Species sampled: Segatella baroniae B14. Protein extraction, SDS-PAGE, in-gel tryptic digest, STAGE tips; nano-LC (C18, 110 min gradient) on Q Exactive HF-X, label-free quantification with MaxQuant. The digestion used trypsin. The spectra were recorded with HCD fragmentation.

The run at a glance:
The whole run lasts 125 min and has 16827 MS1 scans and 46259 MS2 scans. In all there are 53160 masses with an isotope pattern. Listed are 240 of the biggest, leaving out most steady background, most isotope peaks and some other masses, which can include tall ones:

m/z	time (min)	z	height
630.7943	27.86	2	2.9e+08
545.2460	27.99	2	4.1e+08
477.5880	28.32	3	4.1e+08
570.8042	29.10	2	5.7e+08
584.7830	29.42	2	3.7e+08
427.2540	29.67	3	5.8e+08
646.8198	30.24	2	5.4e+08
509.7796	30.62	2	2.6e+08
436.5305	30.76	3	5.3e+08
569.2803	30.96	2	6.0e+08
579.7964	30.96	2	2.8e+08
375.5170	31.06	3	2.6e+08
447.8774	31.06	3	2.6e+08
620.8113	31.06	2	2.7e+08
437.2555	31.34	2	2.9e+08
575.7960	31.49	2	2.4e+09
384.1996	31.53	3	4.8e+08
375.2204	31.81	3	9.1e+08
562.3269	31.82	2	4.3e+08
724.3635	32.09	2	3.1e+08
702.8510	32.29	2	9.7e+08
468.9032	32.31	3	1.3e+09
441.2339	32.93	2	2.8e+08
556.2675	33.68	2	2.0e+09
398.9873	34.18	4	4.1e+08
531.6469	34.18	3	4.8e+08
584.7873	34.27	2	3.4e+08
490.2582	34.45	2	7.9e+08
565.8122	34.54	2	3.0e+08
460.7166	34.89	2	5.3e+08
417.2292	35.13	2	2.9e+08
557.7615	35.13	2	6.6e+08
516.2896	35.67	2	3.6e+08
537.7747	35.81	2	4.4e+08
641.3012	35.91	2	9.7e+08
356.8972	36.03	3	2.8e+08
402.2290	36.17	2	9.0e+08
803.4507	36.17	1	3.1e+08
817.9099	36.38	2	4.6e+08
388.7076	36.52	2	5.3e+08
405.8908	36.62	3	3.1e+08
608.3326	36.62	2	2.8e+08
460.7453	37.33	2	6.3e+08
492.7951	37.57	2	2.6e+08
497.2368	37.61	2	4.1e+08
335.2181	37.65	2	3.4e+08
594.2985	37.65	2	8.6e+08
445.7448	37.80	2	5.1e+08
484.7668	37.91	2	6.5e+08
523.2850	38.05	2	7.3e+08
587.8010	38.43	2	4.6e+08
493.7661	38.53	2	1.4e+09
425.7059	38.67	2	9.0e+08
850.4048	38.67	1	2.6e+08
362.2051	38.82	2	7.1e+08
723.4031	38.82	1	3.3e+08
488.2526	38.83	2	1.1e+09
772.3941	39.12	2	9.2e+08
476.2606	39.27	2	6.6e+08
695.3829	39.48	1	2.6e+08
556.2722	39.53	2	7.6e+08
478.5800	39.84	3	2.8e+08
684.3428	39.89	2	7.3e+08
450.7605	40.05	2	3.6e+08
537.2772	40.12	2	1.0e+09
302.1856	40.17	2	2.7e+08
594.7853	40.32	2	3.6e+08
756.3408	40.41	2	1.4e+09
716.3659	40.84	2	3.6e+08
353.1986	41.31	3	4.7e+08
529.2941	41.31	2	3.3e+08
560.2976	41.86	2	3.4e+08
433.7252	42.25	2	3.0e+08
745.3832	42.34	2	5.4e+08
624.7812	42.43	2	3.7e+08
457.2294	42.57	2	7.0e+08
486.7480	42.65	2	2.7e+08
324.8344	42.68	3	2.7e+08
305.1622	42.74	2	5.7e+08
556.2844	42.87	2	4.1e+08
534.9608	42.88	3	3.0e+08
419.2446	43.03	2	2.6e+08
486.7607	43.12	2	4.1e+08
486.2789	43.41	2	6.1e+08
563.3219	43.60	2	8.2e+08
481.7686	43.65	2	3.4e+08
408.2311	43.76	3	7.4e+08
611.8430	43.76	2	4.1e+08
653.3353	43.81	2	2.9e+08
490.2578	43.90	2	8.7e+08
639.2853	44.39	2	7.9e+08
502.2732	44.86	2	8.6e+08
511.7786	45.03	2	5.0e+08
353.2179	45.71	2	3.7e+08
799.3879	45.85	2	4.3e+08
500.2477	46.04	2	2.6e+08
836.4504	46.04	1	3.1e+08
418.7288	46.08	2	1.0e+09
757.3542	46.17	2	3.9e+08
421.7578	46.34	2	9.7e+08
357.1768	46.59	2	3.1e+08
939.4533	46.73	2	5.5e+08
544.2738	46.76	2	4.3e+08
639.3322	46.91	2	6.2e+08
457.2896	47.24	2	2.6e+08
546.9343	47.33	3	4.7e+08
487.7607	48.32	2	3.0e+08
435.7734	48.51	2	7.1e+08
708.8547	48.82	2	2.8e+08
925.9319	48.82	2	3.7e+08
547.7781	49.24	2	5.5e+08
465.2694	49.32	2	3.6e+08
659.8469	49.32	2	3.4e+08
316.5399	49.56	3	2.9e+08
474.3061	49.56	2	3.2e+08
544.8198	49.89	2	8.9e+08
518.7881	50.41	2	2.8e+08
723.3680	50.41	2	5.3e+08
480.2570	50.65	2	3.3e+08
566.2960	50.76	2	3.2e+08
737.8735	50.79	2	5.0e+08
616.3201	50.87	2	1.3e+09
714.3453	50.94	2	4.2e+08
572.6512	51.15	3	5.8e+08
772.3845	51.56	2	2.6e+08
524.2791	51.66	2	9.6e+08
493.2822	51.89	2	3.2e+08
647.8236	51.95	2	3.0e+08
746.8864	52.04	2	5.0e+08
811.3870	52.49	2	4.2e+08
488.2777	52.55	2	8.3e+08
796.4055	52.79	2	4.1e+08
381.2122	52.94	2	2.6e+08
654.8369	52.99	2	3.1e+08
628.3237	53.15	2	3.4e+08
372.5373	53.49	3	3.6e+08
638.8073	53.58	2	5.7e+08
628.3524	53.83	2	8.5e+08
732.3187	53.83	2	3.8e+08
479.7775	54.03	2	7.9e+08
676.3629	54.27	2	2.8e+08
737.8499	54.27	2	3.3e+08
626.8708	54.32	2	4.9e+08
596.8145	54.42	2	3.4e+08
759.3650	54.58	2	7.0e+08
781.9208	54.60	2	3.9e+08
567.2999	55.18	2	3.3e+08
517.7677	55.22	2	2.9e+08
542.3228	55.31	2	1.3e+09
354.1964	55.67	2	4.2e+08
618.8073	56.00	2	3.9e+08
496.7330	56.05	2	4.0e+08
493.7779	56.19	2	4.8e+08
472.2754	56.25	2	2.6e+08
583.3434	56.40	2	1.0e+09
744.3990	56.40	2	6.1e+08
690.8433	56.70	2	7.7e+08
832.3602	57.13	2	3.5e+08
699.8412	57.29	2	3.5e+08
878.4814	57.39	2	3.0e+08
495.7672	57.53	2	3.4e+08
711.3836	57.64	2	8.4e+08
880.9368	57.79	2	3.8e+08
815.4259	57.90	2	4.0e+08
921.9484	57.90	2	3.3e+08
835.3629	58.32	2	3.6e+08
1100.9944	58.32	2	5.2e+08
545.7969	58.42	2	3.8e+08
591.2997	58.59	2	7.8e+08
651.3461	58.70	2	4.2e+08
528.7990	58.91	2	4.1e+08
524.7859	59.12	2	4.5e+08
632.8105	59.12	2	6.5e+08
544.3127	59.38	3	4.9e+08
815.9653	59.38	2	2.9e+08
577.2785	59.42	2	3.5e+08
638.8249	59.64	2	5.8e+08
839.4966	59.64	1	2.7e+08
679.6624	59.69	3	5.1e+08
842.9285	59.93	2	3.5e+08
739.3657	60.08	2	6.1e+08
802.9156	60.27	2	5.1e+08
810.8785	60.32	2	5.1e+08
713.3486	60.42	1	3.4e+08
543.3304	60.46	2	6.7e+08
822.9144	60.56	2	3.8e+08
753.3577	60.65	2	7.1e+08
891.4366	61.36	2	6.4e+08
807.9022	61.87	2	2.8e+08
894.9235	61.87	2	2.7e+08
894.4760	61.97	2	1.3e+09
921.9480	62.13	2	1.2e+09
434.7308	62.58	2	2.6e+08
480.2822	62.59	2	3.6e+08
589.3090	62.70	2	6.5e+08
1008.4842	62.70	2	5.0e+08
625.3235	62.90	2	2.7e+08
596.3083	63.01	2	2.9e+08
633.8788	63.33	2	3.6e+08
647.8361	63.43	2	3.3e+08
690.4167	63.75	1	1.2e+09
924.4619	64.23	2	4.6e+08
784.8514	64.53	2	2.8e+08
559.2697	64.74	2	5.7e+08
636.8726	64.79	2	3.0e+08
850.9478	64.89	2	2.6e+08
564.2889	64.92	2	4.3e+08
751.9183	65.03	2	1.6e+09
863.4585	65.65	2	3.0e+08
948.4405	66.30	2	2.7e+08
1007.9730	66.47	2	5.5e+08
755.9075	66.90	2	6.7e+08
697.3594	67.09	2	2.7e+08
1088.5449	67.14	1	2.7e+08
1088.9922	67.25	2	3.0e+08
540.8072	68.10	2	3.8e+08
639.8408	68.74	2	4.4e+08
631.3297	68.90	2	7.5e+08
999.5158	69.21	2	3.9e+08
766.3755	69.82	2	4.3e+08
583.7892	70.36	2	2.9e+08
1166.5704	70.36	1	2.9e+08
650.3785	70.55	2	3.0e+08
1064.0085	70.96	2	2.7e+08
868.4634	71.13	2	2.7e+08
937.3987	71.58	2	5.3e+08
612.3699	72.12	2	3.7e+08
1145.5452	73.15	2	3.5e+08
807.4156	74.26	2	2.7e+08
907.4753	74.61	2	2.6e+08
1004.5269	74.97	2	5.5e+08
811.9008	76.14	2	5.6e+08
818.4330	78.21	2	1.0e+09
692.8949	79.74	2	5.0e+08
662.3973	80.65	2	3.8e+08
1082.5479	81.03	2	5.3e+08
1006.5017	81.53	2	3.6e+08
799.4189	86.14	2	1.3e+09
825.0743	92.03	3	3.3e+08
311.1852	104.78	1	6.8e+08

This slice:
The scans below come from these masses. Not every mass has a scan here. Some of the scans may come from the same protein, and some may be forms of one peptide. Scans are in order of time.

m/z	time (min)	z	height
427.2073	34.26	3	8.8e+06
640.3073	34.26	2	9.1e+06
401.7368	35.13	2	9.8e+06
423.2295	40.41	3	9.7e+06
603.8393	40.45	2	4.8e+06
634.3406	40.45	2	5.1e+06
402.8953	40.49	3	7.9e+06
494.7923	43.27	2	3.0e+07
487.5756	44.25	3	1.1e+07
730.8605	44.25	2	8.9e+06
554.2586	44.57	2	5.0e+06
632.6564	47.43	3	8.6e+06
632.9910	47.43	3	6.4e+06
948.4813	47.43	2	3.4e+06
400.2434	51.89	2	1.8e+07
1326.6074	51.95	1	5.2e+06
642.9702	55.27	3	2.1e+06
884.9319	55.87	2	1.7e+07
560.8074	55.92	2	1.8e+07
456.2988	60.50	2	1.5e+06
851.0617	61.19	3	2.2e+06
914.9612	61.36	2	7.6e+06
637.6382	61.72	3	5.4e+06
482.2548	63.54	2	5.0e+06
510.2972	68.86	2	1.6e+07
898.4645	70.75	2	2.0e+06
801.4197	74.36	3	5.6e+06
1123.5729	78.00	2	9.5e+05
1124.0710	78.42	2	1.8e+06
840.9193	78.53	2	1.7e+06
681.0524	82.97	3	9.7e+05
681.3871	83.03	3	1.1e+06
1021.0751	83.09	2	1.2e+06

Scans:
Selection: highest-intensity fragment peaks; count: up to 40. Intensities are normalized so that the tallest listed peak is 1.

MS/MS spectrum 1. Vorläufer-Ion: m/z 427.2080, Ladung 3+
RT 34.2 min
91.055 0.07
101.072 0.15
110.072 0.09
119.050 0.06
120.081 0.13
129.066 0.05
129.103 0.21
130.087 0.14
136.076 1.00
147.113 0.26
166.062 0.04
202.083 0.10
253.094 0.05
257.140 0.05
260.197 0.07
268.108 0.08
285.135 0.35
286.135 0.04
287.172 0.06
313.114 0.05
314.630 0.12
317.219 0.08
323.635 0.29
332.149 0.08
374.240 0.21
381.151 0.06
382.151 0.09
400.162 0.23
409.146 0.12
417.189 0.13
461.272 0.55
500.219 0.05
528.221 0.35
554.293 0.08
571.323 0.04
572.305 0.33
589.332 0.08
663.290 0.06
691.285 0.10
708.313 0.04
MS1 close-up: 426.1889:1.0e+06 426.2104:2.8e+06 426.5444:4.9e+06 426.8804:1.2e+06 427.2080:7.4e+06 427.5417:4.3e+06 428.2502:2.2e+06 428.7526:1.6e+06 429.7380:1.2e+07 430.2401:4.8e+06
Suggested sequence: FHDQYQSGGLK
Estimated confidence: very high
Other candidates: -
From: TonB-linked outer membrane receptor P92 (PBR_1253, D8DTK2, Segatella baroniae)
Annotated peaks:
136.076 imm Y
461.272 y5+
528.221 b4+
285.135 b2+
572.305 y6-NH3+
147.113 y1+
400.162 b3+
374.240 y4+
129.103 y1-H2O+
101.072 imm Q
130.087 y1-NH3+
120.081 imm F
691.285 b5+
202.083 int SGG
382.151 b3-H2O+
110.072 imm H
589.332 y6+
317.219 y3+
260.197 y2+
381.151 int HDQ
663.290 a5+
257.140 a2+
253.094 int HD
571.323 y6-H2O+

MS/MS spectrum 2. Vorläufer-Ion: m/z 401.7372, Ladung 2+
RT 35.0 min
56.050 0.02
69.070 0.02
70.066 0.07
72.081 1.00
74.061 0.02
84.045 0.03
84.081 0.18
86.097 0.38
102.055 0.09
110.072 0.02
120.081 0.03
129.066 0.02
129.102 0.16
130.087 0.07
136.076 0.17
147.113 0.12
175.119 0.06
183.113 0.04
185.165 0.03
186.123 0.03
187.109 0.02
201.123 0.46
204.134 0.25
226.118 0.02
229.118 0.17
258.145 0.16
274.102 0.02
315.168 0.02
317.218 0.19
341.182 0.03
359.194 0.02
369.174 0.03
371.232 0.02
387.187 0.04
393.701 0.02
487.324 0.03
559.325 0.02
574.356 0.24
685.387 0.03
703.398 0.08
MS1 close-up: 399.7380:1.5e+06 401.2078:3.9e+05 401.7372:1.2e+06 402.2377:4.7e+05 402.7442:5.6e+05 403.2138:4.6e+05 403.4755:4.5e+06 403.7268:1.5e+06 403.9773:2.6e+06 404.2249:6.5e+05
Suggested sequence: VESGIIGK
Estimated confidence: very high
Other candidates: -
From: TonB-linked outer membrane receptor P92 (PBR_1253, D8DTK2, Segatella baroniae)
Annotated peaks:
72.081 imm V
201.123 a2+
86.097 imm L/I
204.134 y2+
574.356 y6+
317.218 y3+
84.081 imm K-NH3
229.118 b2+
129.102 y1-H2O+
258.145 int SGI
147.113 y1+
102.055 imm E
703.398 y7+
130.087 y1-NH3+
387.187 int ESGI
685.387 y7-H2O+
186.123 y2-H2O+
84.045 imm E-H2O
487.324 y5+
274.102 int ESG
371.232 int SGII
187.109 y2-NH3+

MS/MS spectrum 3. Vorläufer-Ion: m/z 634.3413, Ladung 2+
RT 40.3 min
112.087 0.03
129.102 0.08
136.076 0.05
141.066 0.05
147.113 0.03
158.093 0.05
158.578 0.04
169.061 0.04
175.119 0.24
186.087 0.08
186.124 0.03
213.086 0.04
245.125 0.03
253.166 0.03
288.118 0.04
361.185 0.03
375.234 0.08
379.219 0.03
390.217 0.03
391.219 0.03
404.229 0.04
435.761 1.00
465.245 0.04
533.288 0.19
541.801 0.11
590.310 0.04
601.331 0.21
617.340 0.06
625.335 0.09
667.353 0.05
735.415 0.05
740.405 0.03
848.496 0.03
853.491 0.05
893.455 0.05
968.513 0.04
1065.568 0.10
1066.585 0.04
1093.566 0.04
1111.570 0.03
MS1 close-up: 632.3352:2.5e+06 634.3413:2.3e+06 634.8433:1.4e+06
Suggested sequence: ANPDLRPEISR
Estimated confidence: very high
Other candidates: -
From: TonB-linked outer membrane receptor P92 (PBR_1253, D8DTK2, Segatella baroniae)
Annotated peaks:
435.761 y7++
175.119 y1+
601.331 y5+
533.288 y9-NH3++
541.801 y9++
1065.568 y9-NH3+
625.335 prec-H2O++
375.234 y3+
186.087 b2+
893.455 b8+
853.491 y7-NH3+
158.093 a2+
667.353 b6+
169.061 b2-NH3+
213.086 int PD
590.310 y10-NH3++
1093.566 b10+
968.513 y8-NH3+
740.405 y6-NH3+
245.125 y2-NH3+
112.087 imm R-NH3
379.219 y6++

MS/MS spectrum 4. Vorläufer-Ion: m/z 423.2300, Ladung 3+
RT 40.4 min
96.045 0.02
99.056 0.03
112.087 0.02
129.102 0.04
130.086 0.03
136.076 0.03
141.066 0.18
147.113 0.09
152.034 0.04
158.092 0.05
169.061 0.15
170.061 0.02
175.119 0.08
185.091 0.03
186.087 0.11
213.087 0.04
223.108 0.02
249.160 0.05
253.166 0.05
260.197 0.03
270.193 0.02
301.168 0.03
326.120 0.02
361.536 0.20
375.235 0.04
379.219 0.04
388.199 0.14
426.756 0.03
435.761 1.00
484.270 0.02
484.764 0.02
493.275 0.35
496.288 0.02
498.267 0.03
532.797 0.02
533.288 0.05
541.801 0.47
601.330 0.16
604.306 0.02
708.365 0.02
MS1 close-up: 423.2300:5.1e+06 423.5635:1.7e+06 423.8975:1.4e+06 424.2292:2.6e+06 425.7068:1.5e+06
Same neutral mass as scan 3, in a different charge state and at about the same time. Shared peaks include scan 3's b2+, y1+, y3+, y5+, y6++, y7++ and y9++.
Suggested sequence: ANPDLRPEISR
Estimated confidence: very high
Other candidates: -
From: TonB-linked outer membrane receptor P92 (PBR_1253, D8DTK2, Segatella baroniae)
Annotated peaks:
435.761 y7++
541.801 y9++
493.275 y8++
361.536 y9+++
601.330 y5+
169.061 b2-NH3+
186.087 b2+
175.119 y1+
158.092 a2+
533.288 y9-NH3++
375.235 y3+
213.087 int PD
379.219 y6++
301.168 y5++
185.091 int PD-CO
426.756 y7-H2O++
270.193 int LR
496.288 int LRPE
708.365 int PDLRPE
532.797 y9-H2O++
484.764 y8-NH3++
484.270 y8-H2O++
112.087 imm R-NH3

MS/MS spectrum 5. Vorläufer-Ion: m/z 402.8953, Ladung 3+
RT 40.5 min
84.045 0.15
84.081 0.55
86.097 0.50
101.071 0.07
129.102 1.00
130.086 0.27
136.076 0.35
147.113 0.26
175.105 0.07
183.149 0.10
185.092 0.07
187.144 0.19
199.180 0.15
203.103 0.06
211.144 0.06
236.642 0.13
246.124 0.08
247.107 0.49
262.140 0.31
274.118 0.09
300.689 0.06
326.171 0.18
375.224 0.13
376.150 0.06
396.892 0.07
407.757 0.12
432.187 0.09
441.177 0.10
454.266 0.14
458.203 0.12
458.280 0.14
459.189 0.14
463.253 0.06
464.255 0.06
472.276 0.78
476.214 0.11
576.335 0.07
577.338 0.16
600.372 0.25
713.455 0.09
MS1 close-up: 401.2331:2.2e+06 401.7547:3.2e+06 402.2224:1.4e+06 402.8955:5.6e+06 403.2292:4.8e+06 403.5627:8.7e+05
Suggested sequence: QYTTIKPLDK
Estimated confidence: very high
Other candidates: -
From: TonB-linked outer membrane receptor P92 (PBR_1253, D8DTK2, Segatella baroniae)
Annotated peaks:
129.102 y1-H2O+
472.276 y4+
84.081 imm K-NH3
86.097 imm L/I
136.076 imm Y
262.140 y2+
130.086 y1-NH3+
147.113 y1+
600.372 y5+
326.171 int PLD
84.045 imm Q-NH3
458.280 y8++
454.266 y4-H2O+
375.224 y3+
236.642 y4++
407.757 y7++
476.214 b4-H2O+
183.149 int PL-CO
713.455 y6+
274.118 b2-H2O+
396.892 prec-H2O+++
101.071 a1+
185.092 int TT-H2O
203.103 int TT
211.144 int PL
376.150 b3-NH3+
300.689 y5++

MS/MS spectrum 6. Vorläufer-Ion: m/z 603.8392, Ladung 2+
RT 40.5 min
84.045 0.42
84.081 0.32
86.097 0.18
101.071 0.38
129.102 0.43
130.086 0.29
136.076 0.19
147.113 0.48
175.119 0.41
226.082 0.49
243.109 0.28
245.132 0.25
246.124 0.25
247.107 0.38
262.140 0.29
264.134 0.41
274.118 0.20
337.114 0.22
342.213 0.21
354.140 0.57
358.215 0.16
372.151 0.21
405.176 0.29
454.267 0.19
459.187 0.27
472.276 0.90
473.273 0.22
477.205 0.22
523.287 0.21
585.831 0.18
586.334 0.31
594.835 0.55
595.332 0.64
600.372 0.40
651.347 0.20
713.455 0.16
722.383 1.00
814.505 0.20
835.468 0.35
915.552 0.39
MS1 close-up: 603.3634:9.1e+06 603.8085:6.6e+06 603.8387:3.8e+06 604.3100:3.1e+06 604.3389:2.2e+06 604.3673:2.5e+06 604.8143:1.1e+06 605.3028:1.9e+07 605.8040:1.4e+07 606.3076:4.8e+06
Same neutral mass as scan 5, at another charge and at about the same time. The peaks in common include that scan's y1+, y2+, y4+, y5+ and y6+.
Suggested sequence: QYTTIKPLDK
Estimated confidence: very high
Other candidates: -
From: TonB-linked outer membrane receptor P92 (PBR_1253, D8DTK2, Segatella baroniae)
Annotated peaks:
472.276 y4+
595.332 prec-NH3++
594.835 prec-H2O++
147.113 y1+
129.102 y1-H2O+
84.045 imm Q-NH3
264.134 a2+
600.372 y5+
915.552 y8+
101.071 a1+
84.081 imm K-NH3
262.140 y2+
130.086 y1-NH3+
473.273 b8++
274.118 b2-H2O+
814.505 y7+
136.076 imm Y
454.267 y4-H2O+
86.097 imm L/I
713.455 y6+
Probably mixed in: ENQIAQNYVK, 2+, precursor 603.81. Ions: b3+ 372.151, y4+ 523.287, y5+ 651.347, y6+ 722.383, y7+ 835.468

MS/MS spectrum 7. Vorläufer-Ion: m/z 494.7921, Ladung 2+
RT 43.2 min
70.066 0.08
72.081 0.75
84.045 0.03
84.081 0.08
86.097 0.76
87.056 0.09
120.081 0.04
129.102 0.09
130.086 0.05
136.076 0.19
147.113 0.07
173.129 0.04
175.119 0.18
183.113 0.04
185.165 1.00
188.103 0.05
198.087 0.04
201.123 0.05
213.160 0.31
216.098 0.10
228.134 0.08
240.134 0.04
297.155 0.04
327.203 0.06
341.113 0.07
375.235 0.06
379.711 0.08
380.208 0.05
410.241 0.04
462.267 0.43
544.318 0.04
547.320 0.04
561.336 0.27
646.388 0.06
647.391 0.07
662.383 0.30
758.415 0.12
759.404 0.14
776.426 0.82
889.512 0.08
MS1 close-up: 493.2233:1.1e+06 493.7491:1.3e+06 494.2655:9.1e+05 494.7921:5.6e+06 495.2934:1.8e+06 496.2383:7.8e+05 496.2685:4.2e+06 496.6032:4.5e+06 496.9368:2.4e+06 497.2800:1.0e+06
Suggested sequence: VLNTVSSIR
Estimated confidence: very high
Other candidates: -
From: TonB-linked outer membrane receptor P92 (PBR_1253, D8DTK2, Segatella baroniae)
Annotated peaks:
185.165 a2+
776.426 y7+
86.097 imm L/I
72.081 imm V
462.267 y4+
213.160 b2+
662.383 y6+
561.336 y5+
175.119 y1+
759.404 y7-NH3+
758.415 y7-H2O+
216.098 int NT
87.056 imm N
379.711 y7-H2O++
889.512 y8+
228.134 int LN
375.235 y3+
327.203 b3+
188.103 int NT-CO
201.123 int TV
183.113 int TV-H2O
173.129 int TV-CO
410.241 b4-H2O+
198.087 int NT-H2O

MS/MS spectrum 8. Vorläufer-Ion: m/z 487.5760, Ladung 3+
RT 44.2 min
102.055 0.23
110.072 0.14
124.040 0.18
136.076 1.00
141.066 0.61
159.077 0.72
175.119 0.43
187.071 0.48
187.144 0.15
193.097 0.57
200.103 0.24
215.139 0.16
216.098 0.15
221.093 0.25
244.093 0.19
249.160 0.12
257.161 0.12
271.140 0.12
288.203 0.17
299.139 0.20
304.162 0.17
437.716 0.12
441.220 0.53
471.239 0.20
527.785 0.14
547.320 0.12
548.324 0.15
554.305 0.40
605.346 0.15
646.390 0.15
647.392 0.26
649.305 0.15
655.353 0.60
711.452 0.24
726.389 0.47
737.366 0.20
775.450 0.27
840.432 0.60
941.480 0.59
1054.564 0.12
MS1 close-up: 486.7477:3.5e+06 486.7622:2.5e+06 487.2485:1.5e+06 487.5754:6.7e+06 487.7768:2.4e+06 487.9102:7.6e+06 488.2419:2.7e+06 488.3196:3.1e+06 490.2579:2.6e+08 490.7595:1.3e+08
Suggested sequence: GEGYLTNATIHER
Estimated confidence: very high
Other candidates: -
From: TonB-linked outer membrane receptor P92 (PBR_1253, D8DTK2, Segatella baroniae)
Annotated peaks:
136.076 imm Y
159.077 a2+
840.432 y7+
655.353 y5+
941.480 y8+
193.097 int GY-CO
441.220 y3+
187.071 b2+
726.389 y6+
175.119 y1+
554.305 y4+
221.093 int GY
102.055 imm E
471.239 y8++
244.093 b3+
304.162 y2+
215.139 int LT
187.144 int LT-CO
216.098 a3+
527.785 y9++
110.072 imm H
1054.564 y9+

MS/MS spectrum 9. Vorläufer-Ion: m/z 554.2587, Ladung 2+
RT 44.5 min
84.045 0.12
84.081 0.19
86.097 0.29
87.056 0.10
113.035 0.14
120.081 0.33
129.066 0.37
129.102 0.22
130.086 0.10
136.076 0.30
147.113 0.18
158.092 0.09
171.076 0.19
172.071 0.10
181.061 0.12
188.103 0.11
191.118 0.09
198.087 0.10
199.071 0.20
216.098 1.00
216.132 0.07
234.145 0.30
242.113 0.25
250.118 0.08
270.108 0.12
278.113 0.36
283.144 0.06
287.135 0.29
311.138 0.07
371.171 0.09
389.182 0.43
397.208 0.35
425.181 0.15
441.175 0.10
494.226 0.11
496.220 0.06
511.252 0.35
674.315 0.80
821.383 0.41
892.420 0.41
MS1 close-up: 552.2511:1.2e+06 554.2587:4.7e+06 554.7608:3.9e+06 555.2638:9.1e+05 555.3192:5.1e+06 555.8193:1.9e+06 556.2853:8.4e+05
Suggested sequence: TNAFYNYSK
Estimated confidence: very high
Other candidates: -
From: TonB-linked outer membrane receptor P92 (PBR_1253, D8DTK2, Segatella baroniae)
Annotated peaks:
216.098 b2+
674.315 y5+
892.420 y7+
821.383 y6+
278.113 int YN
511.252 y4+
397.208 y3+
120.081 imm F
136.076 imm Y
234.145 y2+
287.135 b3+
129.102 y1-H2O+
199.071 b2-NH3+
84.081 imm K-NH3
147.113 y1+
425.181 int FYN
270.108 b3-NH3+
188.103 a2+
494.226 y4-NH3+
198.087 b2-H2O+
87.056 imm N
130.086 y1-NH3+
441.175 int YNY
250.118 int YN-CO
216.132 y2-H2O+
311.138 int FY
283.144 int FY-CO
496.220 int NAFY

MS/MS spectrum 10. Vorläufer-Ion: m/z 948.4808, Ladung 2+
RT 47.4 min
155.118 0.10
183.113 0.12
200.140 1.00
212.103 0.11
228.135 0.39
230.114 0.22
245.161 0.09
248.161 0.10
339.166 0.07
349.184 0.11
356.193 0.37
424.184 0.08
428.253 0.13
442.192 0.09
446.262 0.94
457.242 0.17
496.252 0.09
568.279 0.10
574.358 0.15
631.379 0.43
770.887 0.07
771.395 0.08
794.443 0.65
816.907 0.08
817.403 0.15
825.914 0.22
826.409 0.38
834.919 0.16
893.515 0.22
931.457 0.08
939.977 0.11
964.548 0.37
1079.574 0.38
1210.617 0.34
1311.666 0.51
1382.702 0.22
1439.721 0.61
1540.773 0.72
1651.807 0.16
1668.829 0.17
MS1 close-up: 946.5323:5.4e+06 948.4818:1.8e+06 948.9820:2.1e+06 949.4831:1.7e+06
Suggested sequence: NIQTGATMDAVYGKPTTK
Estimated confidence: very high
Other candidates: -
From: TonB-linked outer membrane receptor P92 (PBR_1253, D8DTK2, Segatella baroniae)
Annotated peaks:
200.140 a2+
446.262 y4+
1540.773 y15+
794.443 y7+
1439.721 y14+
1311.666 y12+
631.379 y6+
228.135 b2+
826.409 y16-NH3++
1079.574 y10+
964.548 y9+
356.193 b3+
1210.617 y11+
1382.702 y13+
825.914 y16-H2O++
893.515 y8+
230.114 int QT
457.242 b4+
1668.829 y16+
1651.807 y16-NH3+
834.919 y16++
574.358 y5+
428.253 y4-H2O+
212.103 int QT-H2O
939.977 prec-NH3++
248.161 y2+
568.279 b6-NH3+
496.252 b5-H2O+
771.395 y15++ M+1
339.166 b3-NH3+
770.887 y15++

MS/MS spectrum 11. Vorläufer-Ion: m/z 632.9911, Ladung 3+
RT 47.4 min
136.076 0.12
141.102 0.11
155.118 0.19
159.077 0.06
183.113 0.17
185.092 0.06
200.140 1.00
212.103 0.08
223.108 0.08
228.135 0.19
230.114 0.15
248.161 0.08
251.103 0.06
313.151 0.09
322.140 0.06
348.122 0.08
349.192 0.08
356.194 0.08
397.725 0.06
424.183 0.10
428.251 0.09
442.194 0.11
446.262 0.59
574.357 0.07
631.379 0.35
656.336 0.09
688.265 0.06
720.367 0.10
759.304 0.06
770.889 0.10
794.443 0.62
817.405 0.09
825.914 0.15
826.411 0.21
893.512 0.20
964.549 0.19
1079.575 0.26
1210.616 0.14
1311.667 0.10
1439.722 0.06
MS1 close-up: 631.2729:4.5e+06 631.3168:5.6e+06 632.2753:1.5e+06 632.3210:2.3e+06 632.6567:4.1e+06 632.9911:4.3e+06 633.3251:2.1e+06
Suggested sequence: NIQTGATMDAVYGKPTTK via the M+1 peak
Estimated confidence: very high
Other candidates: -
From: TonB-linked outer membrane receptor P92 (PBR_1253, D8DTK2, Segatella baroniae)
Annotated peaks:
200.140 a2+
794.443 y7+
446.262 y4+
631.379 y6+
1079.575 y10+
826.411 y16-NH3++
893.512 y8+
964.549 y9+
228.135 b2+
825.914 y16-H2O++
230.114 int QT
1210.616 y11+
136.076 imm Y
1311.667 y12+
720.367 y14++
770.889 y15++
428.251 y4-H2O+
656.336 y12++
212.103 int QT-H2O
248.161 y2+
356.194 b3+
348.122 int TMD
574.357 y5+
397.725 y7++
159.077 int TG
1439.722 y14+

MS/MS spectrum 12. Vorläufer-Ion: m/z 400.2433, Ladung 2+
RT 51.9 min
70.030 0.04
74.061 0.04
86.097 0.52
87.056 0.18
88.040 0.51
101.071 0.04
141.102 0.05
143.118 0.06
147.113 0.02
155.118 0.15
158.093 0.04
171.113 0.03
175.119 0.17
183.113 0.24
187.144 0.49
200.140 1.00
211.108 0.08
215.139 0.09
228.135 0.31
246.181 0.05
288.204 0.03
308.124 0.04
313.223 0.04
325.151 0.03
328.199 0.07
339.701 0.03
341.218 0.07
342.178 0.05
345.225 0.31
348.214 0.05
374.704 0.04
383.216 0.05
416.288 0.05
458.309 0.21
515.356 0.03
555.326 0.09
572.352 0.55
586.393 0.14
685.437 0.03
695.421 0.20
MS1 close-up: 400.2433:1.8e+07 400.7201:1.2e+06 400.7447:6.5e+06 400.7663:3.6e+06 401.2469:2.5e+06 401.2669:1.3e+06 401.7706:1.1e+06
Suggested sequence: NLNIGLR
Estimated confidence: very high
Other candidates: -
From: TonB-linked outer membrane receptor P92 (PBR_1253, D8DTK2, Segatella baroniae)
Annotated peaks:
200.140 a2+
572.352 y5+
86.097 imm L/I
228.135 b2+
345.225 y3+
458.309 y4+
87.056 a1+
175.119 y1+
555.326 y5-NH3+
211.108 b2-NH3+
341.218 int LNI
328.199 y3-NH3+
143.118 int IG-CO
342.178 b3+
158.093 y1-NH3+
288.204 y2+
171.113 int IG
325.151 b3-NH3+
685.437 y6+

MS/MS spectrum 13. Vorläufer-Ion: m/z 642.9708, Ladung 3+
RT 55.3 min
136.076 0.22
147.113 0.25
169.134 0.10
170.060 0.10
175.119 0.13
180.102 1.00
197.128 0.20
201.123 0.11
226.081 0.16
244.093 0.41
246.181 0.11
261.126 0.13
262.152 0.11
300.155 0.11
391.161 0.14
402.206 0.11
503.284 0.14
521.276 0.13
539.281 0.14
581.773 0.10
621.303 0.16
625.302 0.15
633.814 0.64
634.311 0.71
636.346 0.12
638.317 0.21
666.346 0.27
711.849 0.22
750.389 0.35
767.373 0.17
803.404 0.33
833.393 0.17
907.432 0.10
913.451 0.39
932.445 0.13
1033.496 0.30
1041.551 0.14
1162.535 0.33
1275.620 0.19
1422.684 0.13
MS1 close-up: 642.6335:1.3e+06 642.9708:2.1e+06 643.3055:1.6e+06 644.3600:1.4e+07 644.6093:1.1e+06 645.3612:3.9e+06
Suggested sequence: LM(ox)DQFLETEHYEQVK via the M+1 peak
Estimated confidence: very high
Other candidates: -
From: TonB-linked outer membrane receptor P92 (PBR_1253, D8DTK2, Segatella baroniae)
Annotated peaks:
803.404 y6+
1162.535 y9+
1033.496 y8+
666.346 y5+
147.113 y1+
711.849 y11++
136.076 imm Y
638.317 y10++
197.128 b2-CH4SO+
1275.620 y10+
767.373 y12-NH3++
833.393 y13++
621.303 prec-CH4SO+++
503.284 y4+
391.161 int DQF
261.126 b2+
932.445 y7+
1422.684 y11+
246.181 y2+
402.206 y6++
581.773 y9++

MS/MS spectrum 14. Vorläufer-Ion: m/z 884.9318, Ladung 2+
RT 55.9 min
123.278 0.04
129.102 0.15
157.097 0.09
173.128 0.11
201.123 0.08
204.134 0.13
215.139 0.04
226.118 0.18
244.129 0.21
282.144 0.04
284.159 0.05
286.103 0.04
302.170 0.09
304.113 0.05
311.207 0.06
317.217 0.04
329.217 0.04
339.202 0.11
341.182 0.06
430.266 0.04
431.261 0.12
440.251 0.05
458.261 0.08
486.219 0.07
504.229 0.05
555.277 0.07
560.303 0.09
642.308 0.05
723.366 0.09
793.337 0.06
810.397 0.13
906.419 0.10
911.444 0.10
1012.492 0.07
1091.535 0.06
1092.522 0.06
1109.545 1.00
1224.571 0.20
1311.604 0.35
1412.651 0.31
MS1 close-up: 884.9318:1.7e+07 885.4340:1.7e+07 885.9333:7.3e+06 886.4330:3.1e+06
Suggested sequence: GVSLTSDPTTSYENIGK
Estimated confidence: very high
Other candidates: -
From: TonB-linked outer membrane receptor P92 (PBR_1253, D8DTK2, Segatella baroniae)
Annotated peaks:
1109.545 y10+
1311.604 y12+
1412.651 y13+
244.129 b3+
1224.571 y11+
226.118 b3-H2O+
129.102 a2+
810.397 y7+
204.134 y2+
431.261 y4+
173.128 int SL-CO
339.202 b4-H2O+
911.444 y8+
302.170 int SLT
560.303 y5+
723.366 y6+
157.097 b2+
458.261 b5+
201.123 int SL
555.277 y10++
1012.492 y9+
1092.522 y10-NH3+
1091.535 y10-H2O+
642.308 b7-H2O+
304.113 int TSD
284.159 int SLT-H2O
440.251 b5-H2O+
430.266 a5+
215.139 int LT
317.217 y3+
286.103 int TSD-H2O

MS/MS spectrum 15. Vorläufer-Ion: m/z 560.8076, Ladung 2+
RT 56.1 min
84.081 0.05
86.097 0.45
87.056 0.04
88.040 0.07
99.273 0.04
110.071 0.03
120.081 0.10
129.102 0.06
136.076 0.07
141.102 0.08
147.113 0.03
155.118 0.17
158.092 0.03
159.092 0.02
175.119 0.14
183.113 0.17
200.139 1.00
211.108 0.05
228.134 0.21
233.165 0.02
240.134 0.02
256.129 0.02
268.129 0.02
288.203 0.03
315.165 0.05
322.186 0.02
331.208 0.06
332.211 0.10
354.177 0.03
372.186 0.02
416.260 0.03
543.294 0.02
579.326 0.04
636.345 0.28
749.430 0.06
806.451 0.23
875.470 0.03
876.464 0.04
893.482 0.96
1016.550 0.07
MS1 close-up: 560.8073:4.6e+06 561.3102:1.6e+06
Suggested sequence: NISGLGYQLR
Estimated confidence: very high
Other candidates: -
From: TonB-linked outer membrane receptor P92 (PBR_1253, D8DTK2, Segatella baroniae)
Annotated peaks:
200.139 a2+
893.482 y8+
86.097 imm L/I
636.345 y5+
806.451 y7+
228.134 b2+
175.119 y1+
136.076 imm Y
749.430 y6+
211.108 b2-NH3+
315.165 b3+
579.326 y4+
876.464 y8-NH3+
87.056 a1+
416.260 y3+
288.203 y2+
158.092 y1-NH3+
875.470 y8-H2O+
354.177 b4-H2O+
372.186 b4+

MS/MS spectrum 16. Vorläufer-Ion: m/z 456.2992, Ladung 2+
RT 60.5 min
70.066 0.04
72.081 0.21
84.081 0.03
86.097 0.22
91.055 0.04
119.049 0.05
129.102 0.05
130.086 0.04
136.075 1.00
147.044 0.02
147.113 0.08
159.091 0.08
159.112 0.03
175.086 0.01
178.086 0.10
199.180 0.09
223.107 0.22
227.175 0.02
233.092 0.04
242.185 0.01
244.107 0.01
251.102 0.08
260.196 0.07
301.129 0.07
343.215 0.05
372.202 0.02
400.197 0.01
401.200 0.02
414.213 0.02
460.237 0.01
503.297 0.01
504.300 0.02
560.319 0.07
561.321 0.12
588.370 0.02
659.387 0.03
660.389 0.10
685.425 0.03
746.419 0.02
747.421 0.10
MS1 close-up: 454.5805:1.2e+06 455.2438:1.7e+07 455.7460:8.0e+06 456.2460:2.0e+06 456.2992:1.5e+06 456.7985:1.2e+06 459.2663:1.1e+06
Suggested sequence: ILPSLQLK
Estimated confidence: low
Other candidates: -
From: TonB-linked outer membrane receptor P92 (PBR_1253, D8DTK2, Segatella baroniae), if the peptide is right
Annotated peaks:
86.097 imm L/I
199.180 a2+
147.113 y1+
260.196 y2+
129.102 y1-H2O+
343.215 y6++
130.086 y1-NH3+
70.066 imm P
84.081 imm K-NH3
685.425 y6+
227.175 b2+
588.370 y5+
242.185 y2-H2O+

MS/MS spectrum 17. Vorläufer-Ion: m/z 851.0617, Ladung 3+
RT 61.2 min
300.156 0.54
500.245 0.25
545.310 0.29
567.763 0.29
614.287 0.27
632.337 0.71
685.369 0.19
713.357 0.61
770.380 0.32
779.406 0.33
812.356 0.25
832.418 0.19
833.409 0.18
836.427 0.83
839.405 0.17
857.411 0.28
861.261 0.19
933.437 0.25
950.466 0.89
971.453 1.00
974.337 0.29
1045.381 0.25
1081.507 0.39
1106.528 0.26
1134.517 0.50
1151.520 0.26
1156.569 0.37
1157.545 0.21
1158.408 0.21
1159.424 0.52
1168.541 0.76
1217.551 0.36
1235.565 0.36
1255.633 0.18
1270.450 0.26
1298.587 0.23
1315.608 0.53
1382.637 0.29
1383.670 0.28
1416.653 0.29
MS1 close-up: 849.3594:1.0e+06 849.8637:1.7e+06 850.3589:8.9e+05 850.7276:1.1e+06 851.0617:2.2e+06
Suggested sequence: VREDGGVGSNYTFSMNGFSGNQVK via the M+1 peak
Estimated confidence: very high
Other candidates: -
From: TonB-linked outer membrane receptor P92 (PBR_1253, D8DTK2, Segatella baroniae)
Annotated peaks:
971.453 b10+
950.466 y9+
836.427 y8+
1168.541 y11+
632.337 y6+
713.357 b7+
1315.608 y12+
1134.517 b11+
1081.507 y10+
1235.565 b12+
1217.551 b12-H2O+
779.406 y7+
770.380 b8+
1416.653 y13+
567.763 b11++
1382.637 b13+
857.411 b9+
614.287 b6+
1106.528 a11+
1151.520 y11-NH3+
933.437 y9-NH3+
500.245 b4+
1298.587 y12-NH3+
839.405 b9-H2O+

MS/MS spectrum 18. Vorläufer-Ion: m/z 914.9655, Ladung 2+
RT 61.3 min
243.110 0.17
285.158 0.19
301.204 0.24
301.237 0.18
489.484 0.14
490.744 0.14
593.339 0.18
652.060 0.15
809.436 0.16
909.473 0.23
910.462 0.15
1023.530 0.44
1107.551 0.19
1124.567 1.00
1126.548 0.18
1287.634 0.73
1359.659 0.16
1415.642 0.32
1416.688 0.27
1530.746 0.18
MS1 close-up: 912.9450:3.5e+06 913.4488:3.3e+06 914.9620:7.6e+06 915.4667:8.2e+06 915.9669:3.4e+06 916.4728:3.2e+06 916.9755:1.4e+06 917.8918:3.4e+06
Suggested sequence: VSLNGAYTNTNTGFTIR
Estimated confidence: high
Other candidates: -
From: TonB-linked outer membrane receptor P92 (PBR_1253, D8DTK2, Segatella baroniae)
Annotated peaks:
1124.567 y10+
1287.634 y11+
1023.530 y9+
909.473 y8+
285.158 int LNG
1107.551 y10-NH3+
593.339 y5+
243.110 int NGA

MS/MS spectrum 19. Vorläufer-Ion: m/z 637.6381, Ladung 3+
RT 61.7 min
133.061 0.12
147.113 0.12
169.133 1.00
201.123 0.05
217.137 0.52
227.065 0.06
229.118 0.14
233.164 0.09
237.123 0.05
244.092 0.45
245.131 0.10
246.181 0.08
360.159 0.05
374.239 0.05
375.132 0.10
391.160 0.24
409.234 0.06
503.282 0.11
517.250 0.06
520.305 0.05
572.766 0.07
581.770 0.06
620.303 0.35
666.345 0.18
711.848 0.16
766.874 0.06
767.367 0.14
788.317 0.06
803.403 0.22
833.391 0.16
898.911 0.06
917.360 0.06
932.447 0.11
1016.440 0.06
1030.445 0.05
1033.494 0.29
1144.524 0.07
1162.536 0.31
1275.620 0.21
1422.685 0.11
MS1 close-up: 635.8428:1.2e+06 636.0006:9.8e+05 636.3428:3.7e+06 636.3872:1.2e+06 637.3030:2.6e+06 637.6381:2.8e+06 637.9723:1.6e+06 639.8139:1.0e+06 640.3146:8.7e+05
Suggested sequence: LMDQFLETEHYEQVK via the M+1 peak
Estimated confidence: very high
Other candidates: -
From: TonB-linked outer membrane receptor P92 (PBR_1253, D8DTK2, Segatella baroniae)
Annotated peaks:
217.137 a2+
244.092 int DQ
1162.536 y9+
1033.494 y8+
391.160 int DQF
803.403 y6+
1275.620 y10+
666.345 y5+
833.391 y13++
711.848 y11++
767.367 y12-NH3++
147.113 y1+
503.282 y4+
1422.685 y11+
932.447 y7+
375.132 int MDQ
245.131 b2+
246.181 y2+
1144.524 y9-H2O+
572.766 y9-H2O++
581.770 y9++
898.911 y14++
517.250 y8++
766.874 y12-H2O++
374.239 y3+
360.159 b3+

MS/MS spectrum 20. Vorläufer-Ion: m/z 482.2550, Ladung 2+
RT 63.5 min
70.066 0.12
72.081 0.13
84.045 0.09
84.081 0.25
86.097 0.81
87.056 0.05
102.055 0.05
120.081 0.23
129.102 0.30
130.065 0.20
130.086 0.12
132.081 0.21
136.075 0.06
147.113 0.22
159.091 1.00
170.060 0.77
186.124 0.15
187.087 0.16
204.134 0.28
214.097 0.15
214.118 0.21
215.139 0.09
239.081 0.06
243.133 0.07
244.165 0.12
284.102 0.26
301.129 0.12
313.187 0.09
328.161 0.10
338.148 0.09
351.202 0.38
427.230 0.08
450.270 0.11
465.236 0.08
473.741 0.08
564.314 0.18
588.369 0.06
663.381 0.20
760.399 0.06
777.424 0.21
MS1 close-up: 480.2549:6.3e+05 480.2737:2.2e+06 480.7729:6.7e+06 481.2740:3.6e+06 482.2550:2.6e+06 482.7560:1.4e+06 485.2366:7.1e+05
Suggested sequence: WNVNVFGK
Estimated confidence: very high
Other candidates: -
From: TonB-linked outer membrane receptor P92 (PBR_1253, D8DTK2, Segatella baroniae)
Annotated peaks:
159.091 imm W
351.202 y3+
129.102 y1-H2O+
204.134 y2+
284.102 b2-NH3+
84.081 imm K-NH3
120.081 imm F
147.113 y1+
214.118 int NV
777.424 y7+
663.381 y6+
564.314 y5+
186.124 y2-H2O+
72.081 imm V
301.129 b2+
130.086 y1-NH3+
450.270 y4+
328.161 int NVN
313.187 int VNV
427.230 int NVNV
473.741 prec-NH3++
760.399 y7-NH3+
87.056 imm N

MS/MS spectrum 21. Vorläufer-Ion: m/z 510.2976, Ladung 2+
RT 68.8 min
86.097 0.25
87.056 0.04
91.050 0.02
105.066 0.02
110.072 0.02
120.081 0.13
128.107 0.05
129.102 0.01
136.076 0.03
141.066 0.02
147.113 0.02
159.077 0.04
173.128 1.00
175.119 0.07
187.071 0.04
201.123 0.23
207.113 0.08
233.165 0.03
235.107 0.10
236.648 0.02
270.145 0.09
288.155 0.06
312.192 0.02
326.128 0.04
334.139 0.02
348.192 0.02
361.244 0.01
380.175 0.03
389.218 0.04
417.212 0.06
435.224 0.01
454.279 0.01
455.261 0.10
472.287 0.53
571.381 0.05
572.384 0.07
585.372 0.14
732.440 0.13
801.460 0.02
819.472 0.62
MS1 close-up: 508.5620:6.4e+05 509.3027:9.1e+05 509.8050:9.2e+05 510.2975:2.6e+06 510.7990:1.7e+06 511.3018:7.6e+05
Suggested sequence: SISFIPSIR
Estimated confidence: very high
Other candidates: -
From: TonB-linked outer membrane receptor P92 (PBR_1253, D8DTK2, Segatella baroniae)
Annotated peaks:
173.128 a2+
819.472 y7+
472.287 y4+
86.097 imm L/I
201.123 b2+
585.372 y5+
732.440 y6+
120.081 imm F
455.261 y4-NH3+
235.107 int SF
270.145 b3-H2O+
207.113 int SF-CO
175.119 y1+
417.212 b4-H2O+
288.155 b3+
236.648 y4++
348.192 int ISF
801.460 y7-H2O+
454.279 y4-H2O+
435.224 b4+

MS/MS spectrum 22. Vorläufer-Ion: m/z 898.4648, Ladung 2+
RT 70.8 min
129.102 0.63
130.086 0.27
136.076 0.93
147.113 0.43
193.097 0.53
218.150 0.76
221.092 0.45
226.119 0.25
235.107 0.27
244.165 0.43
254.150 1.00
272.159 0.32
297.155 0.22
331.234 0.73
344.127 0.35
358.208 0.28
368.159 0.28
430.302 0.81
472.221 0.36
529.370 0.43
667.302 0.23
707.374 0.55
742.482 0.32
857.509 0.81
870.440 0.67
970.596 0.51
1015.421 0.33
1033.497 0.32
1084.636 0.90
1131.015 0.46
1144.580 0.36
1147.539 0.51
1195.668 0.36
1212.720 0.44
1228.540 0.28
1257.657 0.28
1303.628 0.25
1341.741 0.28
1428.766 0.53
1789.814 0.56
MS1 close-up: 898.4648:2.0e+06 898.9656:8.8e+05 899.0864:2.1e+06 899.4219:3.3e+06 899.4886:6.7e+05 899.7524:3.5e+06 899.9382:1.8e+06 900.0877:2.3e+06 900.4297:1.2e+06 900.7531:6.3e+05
Suggested sequence: GYFSEQNLDNVVVIAK
Estimated confidence: very high
Other candidates: -
From: TonB-linked outer membrane receptor P92 (PBR_1253, D8DTK2, Segatella baroniae)
Annotated peaks:
136.076 imm Y
1084.636 y10+
857.509 y8+
430.302 y4+
218.150 y2+
331.234 y3+
129.102 y1-H2O+
1428.766 y13+
193.097 a2+
970.596 y9+
221.092 b2+
529.370 y5+
147.113 y1+
1195.668 y11-NH3+
742.482 y7+
368.159 b3+
1341.741 y12+
235.107 int FS
130.086 y1-NH3+
Probably mixed in: ASIYPMDKPMEEGVNYYTTFNPK, 3+, precursor 899.08. Ions: y2+ 244.165, b3+ 272.159, y3+ 358.208, y6+ 707.374, y7+ 870.440, y8+ 1033.497, y9+ 1147.539, y11+ 1303.628, y15+ 1789.814

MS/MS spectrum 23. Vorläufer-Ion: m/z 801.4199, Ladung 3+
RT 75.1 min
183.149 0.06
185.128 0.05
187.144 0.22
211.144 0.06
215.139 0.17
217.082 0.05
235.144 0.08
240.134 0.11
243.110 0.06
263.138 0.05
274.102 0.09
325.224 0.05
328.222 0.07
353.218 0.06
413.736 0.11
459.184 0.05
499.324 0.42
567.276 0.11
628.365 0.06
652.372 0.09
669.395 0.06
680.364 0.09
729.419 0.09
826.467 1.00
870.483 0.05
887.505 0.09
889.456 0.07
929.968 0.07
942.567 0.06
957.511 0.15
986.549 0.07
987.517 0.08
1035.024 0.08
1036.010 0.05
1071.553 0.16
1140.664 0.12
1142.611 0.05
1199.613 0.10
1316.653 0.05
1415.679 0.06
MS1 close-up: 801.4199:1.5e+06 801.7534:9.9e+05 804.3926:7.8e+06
Suggested sequence: TLIANGVFAVSEGANMPTEPAAIK via the M+1 peak
Estimated confidence: high
Other candidates: -
From: Glutamate dehydrogenase (PBR_2093, D8DY57, Segatella baroniae)
Annotated peaks:
826.467 y8+
499.324 y5+
187.144 a2+
215.139 b2+
1071.553 y10+
957.511 y9+
240.134 int PAA
413.736 y8++
567.276 int PTEPAA
1199.613 y12+
887.505 b9+
729.419 y7+
652.372 b7-NH3+
274.102 int SEG
328.222 b3+
353.218 int PAAI
1415.679 y14+
669.395 b7+
243.110 int ANG
628.365 y6+
217.082 int SE
870.483 b9-NH3+
185.128 int IA

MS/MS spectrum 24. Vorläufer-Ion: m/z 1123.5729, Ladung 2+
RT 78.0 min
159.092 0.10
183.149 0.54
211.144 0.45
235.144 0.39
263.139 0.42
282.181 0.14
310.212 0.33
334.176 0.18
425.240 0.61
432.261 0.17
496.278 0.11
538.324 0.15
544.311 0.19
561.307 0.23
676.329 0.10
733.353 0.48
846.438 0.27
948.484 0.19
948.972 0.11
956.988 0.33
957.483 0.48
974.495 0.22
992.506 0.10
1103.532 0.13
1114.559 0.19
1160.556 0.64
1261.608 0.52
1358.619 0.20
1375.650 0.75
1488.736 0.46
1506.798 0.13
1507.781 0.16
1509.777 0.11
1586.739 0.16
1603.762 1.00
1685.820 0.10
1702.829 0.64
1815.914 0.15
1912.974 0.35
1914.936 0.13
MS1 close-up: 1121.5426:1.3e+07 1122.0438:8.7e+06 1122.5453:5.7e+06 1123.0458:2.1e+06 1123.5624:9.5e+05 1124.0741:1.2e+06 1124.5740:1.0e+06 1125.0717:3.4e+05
Suggested sequence: VYAPIVDLNTGEQLGDEWVK
Estimated confidence: very high
Other candidates: -
From: TonB-linked outer membrane receptor P92 (PBR_1253, D8DTK2, Segatella baroniae)
Annotated peaks:
1603.762 y14+
1375.650 y12+
1702.829 y15+
1160.556 y10+
425.240 int PIVD
183.149 int PI-CO
1261.608 y11+
733.353 y6+
957.483 y17++ M+1
1488.736 y13+
211.144 int PI
263.139 b2+
235.144 a2+
1912.974 y17+
310.212 int PIV
956.988 y17++
846.438 y7+
561.307 y4+
974.495 y8+
1358.619 y12-NH3+
544.311 b5+
1114.559 prec-H2O++
334.176 b3+
432.261 y3+
1586.739 y14-NH3+
1815.914 y16+
538.324 int PIVDL
282.181 int API
1103.532 y9+
992.506 y18++
159.092 imm W
676.329 y5+

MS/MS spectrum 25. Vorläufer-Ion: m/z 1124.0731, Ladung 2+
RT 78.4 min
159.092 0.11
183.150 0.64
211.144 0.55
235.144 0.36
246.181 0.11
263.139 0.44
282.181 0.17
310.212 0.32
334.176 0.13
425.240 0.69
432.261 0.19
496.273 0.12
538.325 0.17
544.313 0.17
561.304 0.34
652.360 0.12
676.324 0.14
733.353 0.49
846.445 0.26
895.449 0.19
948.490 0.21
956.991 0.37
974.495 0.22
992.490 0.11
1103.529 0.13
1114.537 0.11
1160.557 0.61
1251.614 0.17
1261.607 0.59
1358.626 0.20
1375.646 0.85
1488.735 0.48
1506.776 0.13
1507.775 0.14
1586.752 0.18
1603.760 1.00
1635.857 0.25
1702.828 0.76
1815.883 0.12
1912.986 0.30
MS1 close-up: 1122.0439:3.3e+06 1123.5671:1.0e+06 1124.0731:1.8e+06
Suggested sequence: VYAPIVDLNTGEQLGDEWVK via the M+1 peak
Estimated confidence: very high
Other candidates: -
From: TonB-linked outer membrane receptor P92 (PBR_1253, D8DTK2, Segatella baroniae)
Annotated peaks:
1603.760 y14+
1375.646 y12+
1702.828 y15+
425.240 int PIVD
183.150 int PI-CO
1160.557 y10+
1261.607 y11+
211.144 int PI
733.353 y6+
1488.735 y13+
263.139 b2+
956.991 y17++
235.144 a2+
561.304 y4+
310.212 int PIV
974.495 y8+
1358.626 y12-NH3+
432.261 y3+
282.181 int API
544.313 b5+
538.325 int PIVDL
676.324 y5+
334.176 b3+
1103.529 y9+
159.092 imm W
246.181 y2+

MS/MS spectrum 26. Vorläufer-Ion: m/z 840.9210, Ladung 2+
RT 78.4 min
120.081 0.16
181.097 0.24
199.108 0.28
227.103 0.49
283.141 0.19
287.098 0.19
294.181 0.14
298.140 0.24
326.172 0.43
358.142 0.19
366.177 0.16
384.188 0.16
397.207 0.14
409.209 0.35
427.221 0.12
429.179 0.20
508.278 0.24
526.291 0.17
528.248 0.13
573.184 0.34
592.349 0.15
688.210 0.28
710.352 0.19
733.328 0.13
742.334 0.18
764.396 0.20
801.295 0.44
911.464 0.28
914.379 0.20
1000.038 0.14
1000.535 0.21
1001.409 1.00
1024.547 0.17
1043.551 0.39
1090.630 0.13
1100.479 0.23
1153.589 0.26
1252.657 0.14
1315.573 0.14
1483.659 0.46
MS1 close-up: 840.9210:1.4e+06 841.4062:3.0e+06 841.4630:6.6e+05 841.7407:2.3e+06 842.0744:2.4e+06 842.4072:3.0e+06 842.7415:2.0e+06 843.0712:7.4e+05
Suggested sequence: MPEAVEIFGDGFIQK
Estimated confidence: very high
Other candidates: -
From: TonB-linked outer membrane receptor P92 (PBR_1253, D8DTK2, Segatella baroniae)
Annotated peaks:
911.464 y8+
1153.589 y10+
429.179 b4+
764.396 y7+
358.142 b3+
1024.547 y9+
120.081 imm F
592.349 y5+
1252.657 y11+
528.248 b5+

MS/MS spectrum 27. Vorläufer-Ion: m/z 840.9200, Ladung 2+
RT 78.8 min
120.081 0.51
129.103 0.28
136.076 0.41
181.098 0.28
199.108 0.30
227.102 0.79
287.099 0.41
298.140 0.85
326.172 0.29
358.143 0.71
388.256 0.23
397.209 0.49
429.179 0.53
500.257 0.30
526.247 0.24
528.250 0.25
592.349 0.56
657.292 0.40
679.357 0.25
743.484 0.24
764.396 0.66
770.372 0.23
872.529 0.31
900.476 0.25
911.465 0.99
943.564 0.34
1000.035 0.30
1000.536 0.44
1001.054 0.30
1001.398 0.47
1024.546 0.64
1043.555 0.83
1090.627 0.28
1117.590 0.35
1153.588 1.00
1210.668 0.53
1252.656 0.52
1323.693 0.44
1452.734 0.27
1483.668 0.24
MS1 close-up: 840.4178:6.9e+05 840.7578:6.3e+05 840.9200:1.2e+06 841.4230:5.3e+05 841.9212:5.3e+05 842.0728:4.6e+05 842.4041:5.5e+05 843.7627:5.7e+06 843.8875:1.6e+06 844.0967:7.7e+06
Same precursor as scan 26 and at about the same time. The peaks in common include that scan's b4+, b5+, y5+, y7+, y8+, y9+, y10+ and y11+.
Suggested sequence: MPEAVEIFGDGFIQK
Estimated confidence: very high
Other candidates: -
From: TonB-linked outer membrane receptor P92 (PBR_1253, D8DTK2, Segatella baroniae)
Annotated peaks:
1153.588 y10+
911.465 y8+
298.140 int PEA
227.102 int PE
358.143 b3+
764.396 y7+
1024.546 y9+
592.349 y5+
429.179 b4+
1252.656 y11+
120.081 imm F
397.209 int PEAV
1323.693 y12+
657.292 b6+
500.257 a5+
199.108 int PE-CO
129.103 y1-H2O+
1452.734 y13+
528.250 b5+
526.247 int PEAVE
388.256 y3+
770.372 b7+

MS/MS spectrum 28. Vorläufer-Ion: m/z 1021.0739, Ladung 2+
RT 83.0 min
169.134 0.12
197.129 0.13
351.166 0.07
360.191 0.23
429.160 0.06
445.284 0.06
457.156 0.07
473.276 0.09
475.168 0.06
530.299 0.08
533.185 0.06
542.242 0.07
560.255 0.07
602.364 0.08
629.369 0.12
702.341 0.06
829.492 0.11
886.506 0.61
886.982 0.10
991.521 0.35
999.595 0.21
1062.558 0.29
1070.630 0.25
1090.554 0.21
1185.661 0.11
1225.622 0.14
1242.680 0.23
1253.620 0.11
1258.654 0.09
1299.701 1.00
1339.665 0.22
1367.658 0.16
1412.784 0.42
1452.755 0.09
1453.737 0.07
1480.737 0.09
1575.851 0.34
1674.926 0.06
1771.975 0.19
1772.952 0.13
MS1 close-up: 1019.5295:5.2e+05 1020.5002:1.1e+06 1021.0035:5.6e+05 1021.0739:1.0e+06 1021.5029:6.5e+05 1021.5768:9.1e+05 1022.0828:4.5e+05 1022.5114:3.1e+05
Suggested sequence: GVLPVYLGGDALGGAVNIVTR
Estimated confidence: very high
Other candidates: -
From: TonB-linked outer membrane receptor P92 (PBR_1253, D8DTK2, Segatella baroniae)
Annotated peaks:
1299.701 y14+
886.506 y9+
1412.784 y15+
1575.851 y16+
1070.630 y11+
1242.680 y13+
360.191 int PVY
999.595 y10+
1771.975 y18+
197.129 int PV
629.369 b6+
169.134 int PV-CO
829.492 y8+
1185.661 y12+
473.276 int LPVY
530.299 int PVYLG
602.364 y5+
1674.926 y17+

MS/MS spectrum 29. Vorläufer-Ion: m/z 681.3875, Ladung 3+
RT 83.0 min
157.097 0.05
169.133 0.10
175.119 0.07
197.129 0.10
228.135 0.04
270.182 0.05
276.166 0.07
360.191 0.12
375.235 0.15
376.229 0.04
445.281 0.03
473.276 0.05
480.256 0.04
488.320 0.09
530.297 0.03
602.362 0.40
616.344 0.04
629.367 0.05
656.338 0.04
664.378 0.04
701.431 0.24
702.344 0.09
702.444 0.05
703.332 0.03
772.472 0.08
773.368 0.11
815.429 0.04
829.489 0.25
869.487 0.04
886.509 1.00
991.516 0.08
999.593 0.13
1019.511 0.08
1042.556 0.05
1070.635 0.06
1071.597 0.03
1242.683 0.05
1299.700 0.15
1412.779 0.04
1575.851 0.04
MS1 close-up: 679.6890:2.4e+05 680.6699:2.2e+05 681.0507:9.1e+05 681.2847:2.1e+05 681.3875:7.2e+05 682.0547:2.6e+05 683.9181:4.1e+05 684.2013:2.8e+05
Suggested sequence: GVLPVYLGGDALGGAVNIVTR via the M+1 peak
Estimated confidence: very high
Other candidates: -
From: TonB-linked outer membrane receptor P92 (PBR_1253, D8DTK2, Segatella baroniae)
Annotated peaks:
886.509 y9+
602.362 y5+
829.489 y8+
701.431 y6+
1299.700 y14+
375.235 y3+
999.593 y10+
360.191 int PVY
197.129 int PV
169.133 int PV-CO
488.320 y4+
772.472 y7+
175.119 y1+
276.166 y2+
1070.635 y11+
629.367 b6+
157.097 b2+
270.182 b3+
1042.556 b11+
473.276 int LPVY
1242.683 y13+
1412.779 y15+
869.487 y9-NH3+
1575.851 y16+
228.135 int NI
530.297 int PVYLG

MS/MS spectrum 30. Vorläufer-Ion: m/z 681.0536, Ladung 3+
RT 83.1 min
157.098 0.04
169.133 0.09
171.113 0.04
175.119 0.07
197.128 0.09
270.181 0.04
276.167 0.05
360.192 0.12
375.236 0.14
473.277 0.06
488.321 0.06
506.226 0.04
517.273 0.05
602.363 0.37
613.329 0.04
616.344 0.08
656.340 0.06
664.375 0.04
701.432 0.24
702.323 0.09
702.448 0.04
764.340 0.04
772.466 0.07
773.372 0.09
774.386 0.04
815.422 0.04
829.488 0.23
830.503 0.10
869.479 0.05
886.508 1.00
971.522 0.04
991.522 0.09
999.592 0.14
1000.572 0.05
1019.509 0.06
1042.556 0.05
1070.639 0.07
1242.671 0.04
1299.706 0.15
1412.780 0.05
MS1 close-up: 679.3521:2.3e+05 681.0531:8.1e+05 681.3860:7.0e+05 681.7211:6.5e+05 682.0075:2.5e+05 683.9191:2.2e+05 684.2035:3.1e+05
The same neutral mass as scan 28, in a different charge state and at about the same time. Recurring here: scan 28's y5+, y8+, y9+, y10+, y11+, y13+, y14+ and y15+.
Suggested sequence: GVLPVYLGGDALGGAVNIVTR
Estimated confidence: very high
Other candidates: -
From: TonB-linked outer membrane receptor P92 (PBR_1253, D8DTK2, Segatella baroniae)
Annotated peaks:
886.508 y9+
602.363 y5+
701.432 y6+
829.488 y8+
1299.706 y14+
999.592 y10+
375.236 y3+
360.192 int PVY
197.128 int PV
169.133 int PV-CO
175.119 y1+
1070.639 y11+
772.466 y7+
488.321 y4+
473.277 int LPVY
276.167 y2+
1042.556 b11+
869.479 y9-NH3+
1412.780 y15+
270.181 b3+
971.522 b10+
157.098 b2+
1242.671 y13+
171.113 int LG
613.329 y13-NH3++

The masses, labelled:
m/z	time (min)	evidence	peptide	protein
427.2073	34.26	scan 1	FHDQYQSGGLK	TonB-linked outer membrane receptor P92 (D8DTK2)
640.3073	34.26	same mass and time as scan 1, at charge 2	FHDQYQSGGLK	TonB-linked outer membrane receptor P92 (D8DTK2)
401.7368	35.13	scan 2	VESGIIGK	TonB-linked outer membrane receptor P92 (D8DTK2)
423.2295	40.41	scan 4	ANPDLRPEISR	TonB-linked outer membrane receptor P92 (D8DTK2)
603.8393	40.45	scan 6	QYTTIKPLDK	TonB-linked outer membrane receptor P92 (D8DTK2)
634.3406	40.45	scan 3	ANPDLRPEISR	TonB-linked outer membrane receptor P92 (D8DTK2)
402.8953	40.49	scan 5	QYTTIKPLDK	TonB-linked outer membrane receptor P92 (D8DTK2)
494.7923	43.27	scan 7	VLNTVSSIR	TonB-linked outer membrane receptor P92 (D8DTK2)
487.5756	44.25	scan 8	GEGYLTNATIHER	TonB-linked outer membrane receptor P92 (D8DTK2)
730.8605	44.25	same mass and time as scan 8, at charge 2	GEGYLTNATIHER	TonB-linked outer membrane receptor P92 (D8DTK2)
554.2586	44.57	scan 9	TNAFYNYSK	TonB-linked outer membrane receptor P92 (D8DTK2)
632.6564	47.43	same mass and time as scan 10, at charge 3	NIQTGATMDAVYGKPTTK	TonB-linked outer membrane receptor P92 (D8DTK2)
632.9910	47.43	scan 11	NIQTGATMDAVYGKPTTK via the M+1 peak	TonB-linked outer membrane receptor P92 (D8DTK2)
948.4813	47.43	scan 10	NIQTGATMDAVYGKPTTK	TonB-linked outer membrane receptor P92 (D8DTK2)
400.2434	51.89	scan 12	NLNIGLR	TonB-linked outer membrane receptor P92 (D8DTK2)
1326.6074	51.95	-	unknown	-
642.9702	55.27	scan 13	LM(ox)DQFLETEHYEQVK via the M+1 peak	TonB-linked outer membrane receptor P92 (D8DTK2)
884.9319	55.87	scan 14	GVSLTSDPTTSYENIGK	TonB-linked outer membrane receptor P92 (D8DTK2)
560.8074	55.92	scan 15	NISGLGYQLR	TonB-linked outer membrane receptor P92 (D8DTK2)
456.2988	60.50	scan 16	ILPSLQLK (uncertain)	TonB-linked outer membrane receptor P92 (D8DTK2), if the peptide is right
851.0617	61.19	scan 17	VREDGGVGSNYTFSMNGFSGNQVK via the M+1 peak	TonB-linked outer membrane receptor P92 (D8DTK2)
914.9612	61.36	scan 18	VSLNGAYTNTNTGFTIR	TonB-linked outer membrane receptor P92 (D8DTK2)
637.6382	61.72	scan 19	LMDQFLETEHYEQVK via the M+1 peak	TonB-linked outer membrane receptor P92 (D8DTK2)
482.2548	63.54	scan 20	WNVNVFGK	TonB-linked outer membrane receptor P92 (D8DTK2)
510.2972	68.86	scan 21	SISFIPSIR	TonB-linked outer membrane receptor P92 (D8DTK2)
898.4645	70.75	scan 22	GYFSEQNLDNVVVIAK	TonB-linked outer membrane receptor P92 (D8DTK2)
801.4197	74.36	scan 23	TLIANGVFAVSEGANMPTEPAAIK via the M+1 peak	Glutamate dehydrogenase (D8DY57)
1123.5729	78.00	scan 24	VYAPIVDLNTGEQLGDEWVK	TonB-linked outer membrane receptor P92 (D8DTK2)
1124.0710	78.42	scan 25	VYAPIVDLNTGEQLGDEWVK via the M+1 peak	TonB-linked outer membrane receptor P92 (D8DTK2)
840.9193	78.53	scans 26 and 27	MPEAVEIFGDGFIQK	TonB-linked outer membrane receptor P92 (D8DTK2)
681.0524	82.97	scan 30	GVLPVYLGGDALGGAVNIVTR	TonB-linked outer membrane receptor P92 (D8DTK2)
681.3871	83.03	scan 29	GVLPVYLGGDALGGAVNIVTR via the M+1 peak	TonB-linked outer membrane receptor P92 (D8DTK2)
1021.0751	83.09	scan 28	GVLPVYLGGDALGGAVNIVTR	TonB-linked outer membrane receptor P92 (D8DTK2)

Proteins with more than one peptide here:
- Scans 1, 2, 3, 4, 5, 6, 7, 8, 9, 10, 11, 12, 13, 14, 15, 17, 18, 19, 20, 21, 22, 24, 25, 26, 27, 28, 29 and 30: 20 peptides of TonB-linked outer membrane receptor P92 (PBR_1253, D8DTK2, Segatella baroniae). These scans cover residues 33-48, 69-111, 144-164, 184-209, 214-233, 235-253, 271-297, 344-356, 407-416, 420-427, 438-452, 484-516 and 544-560 of its 728 residues. Scan 16 may belong here too.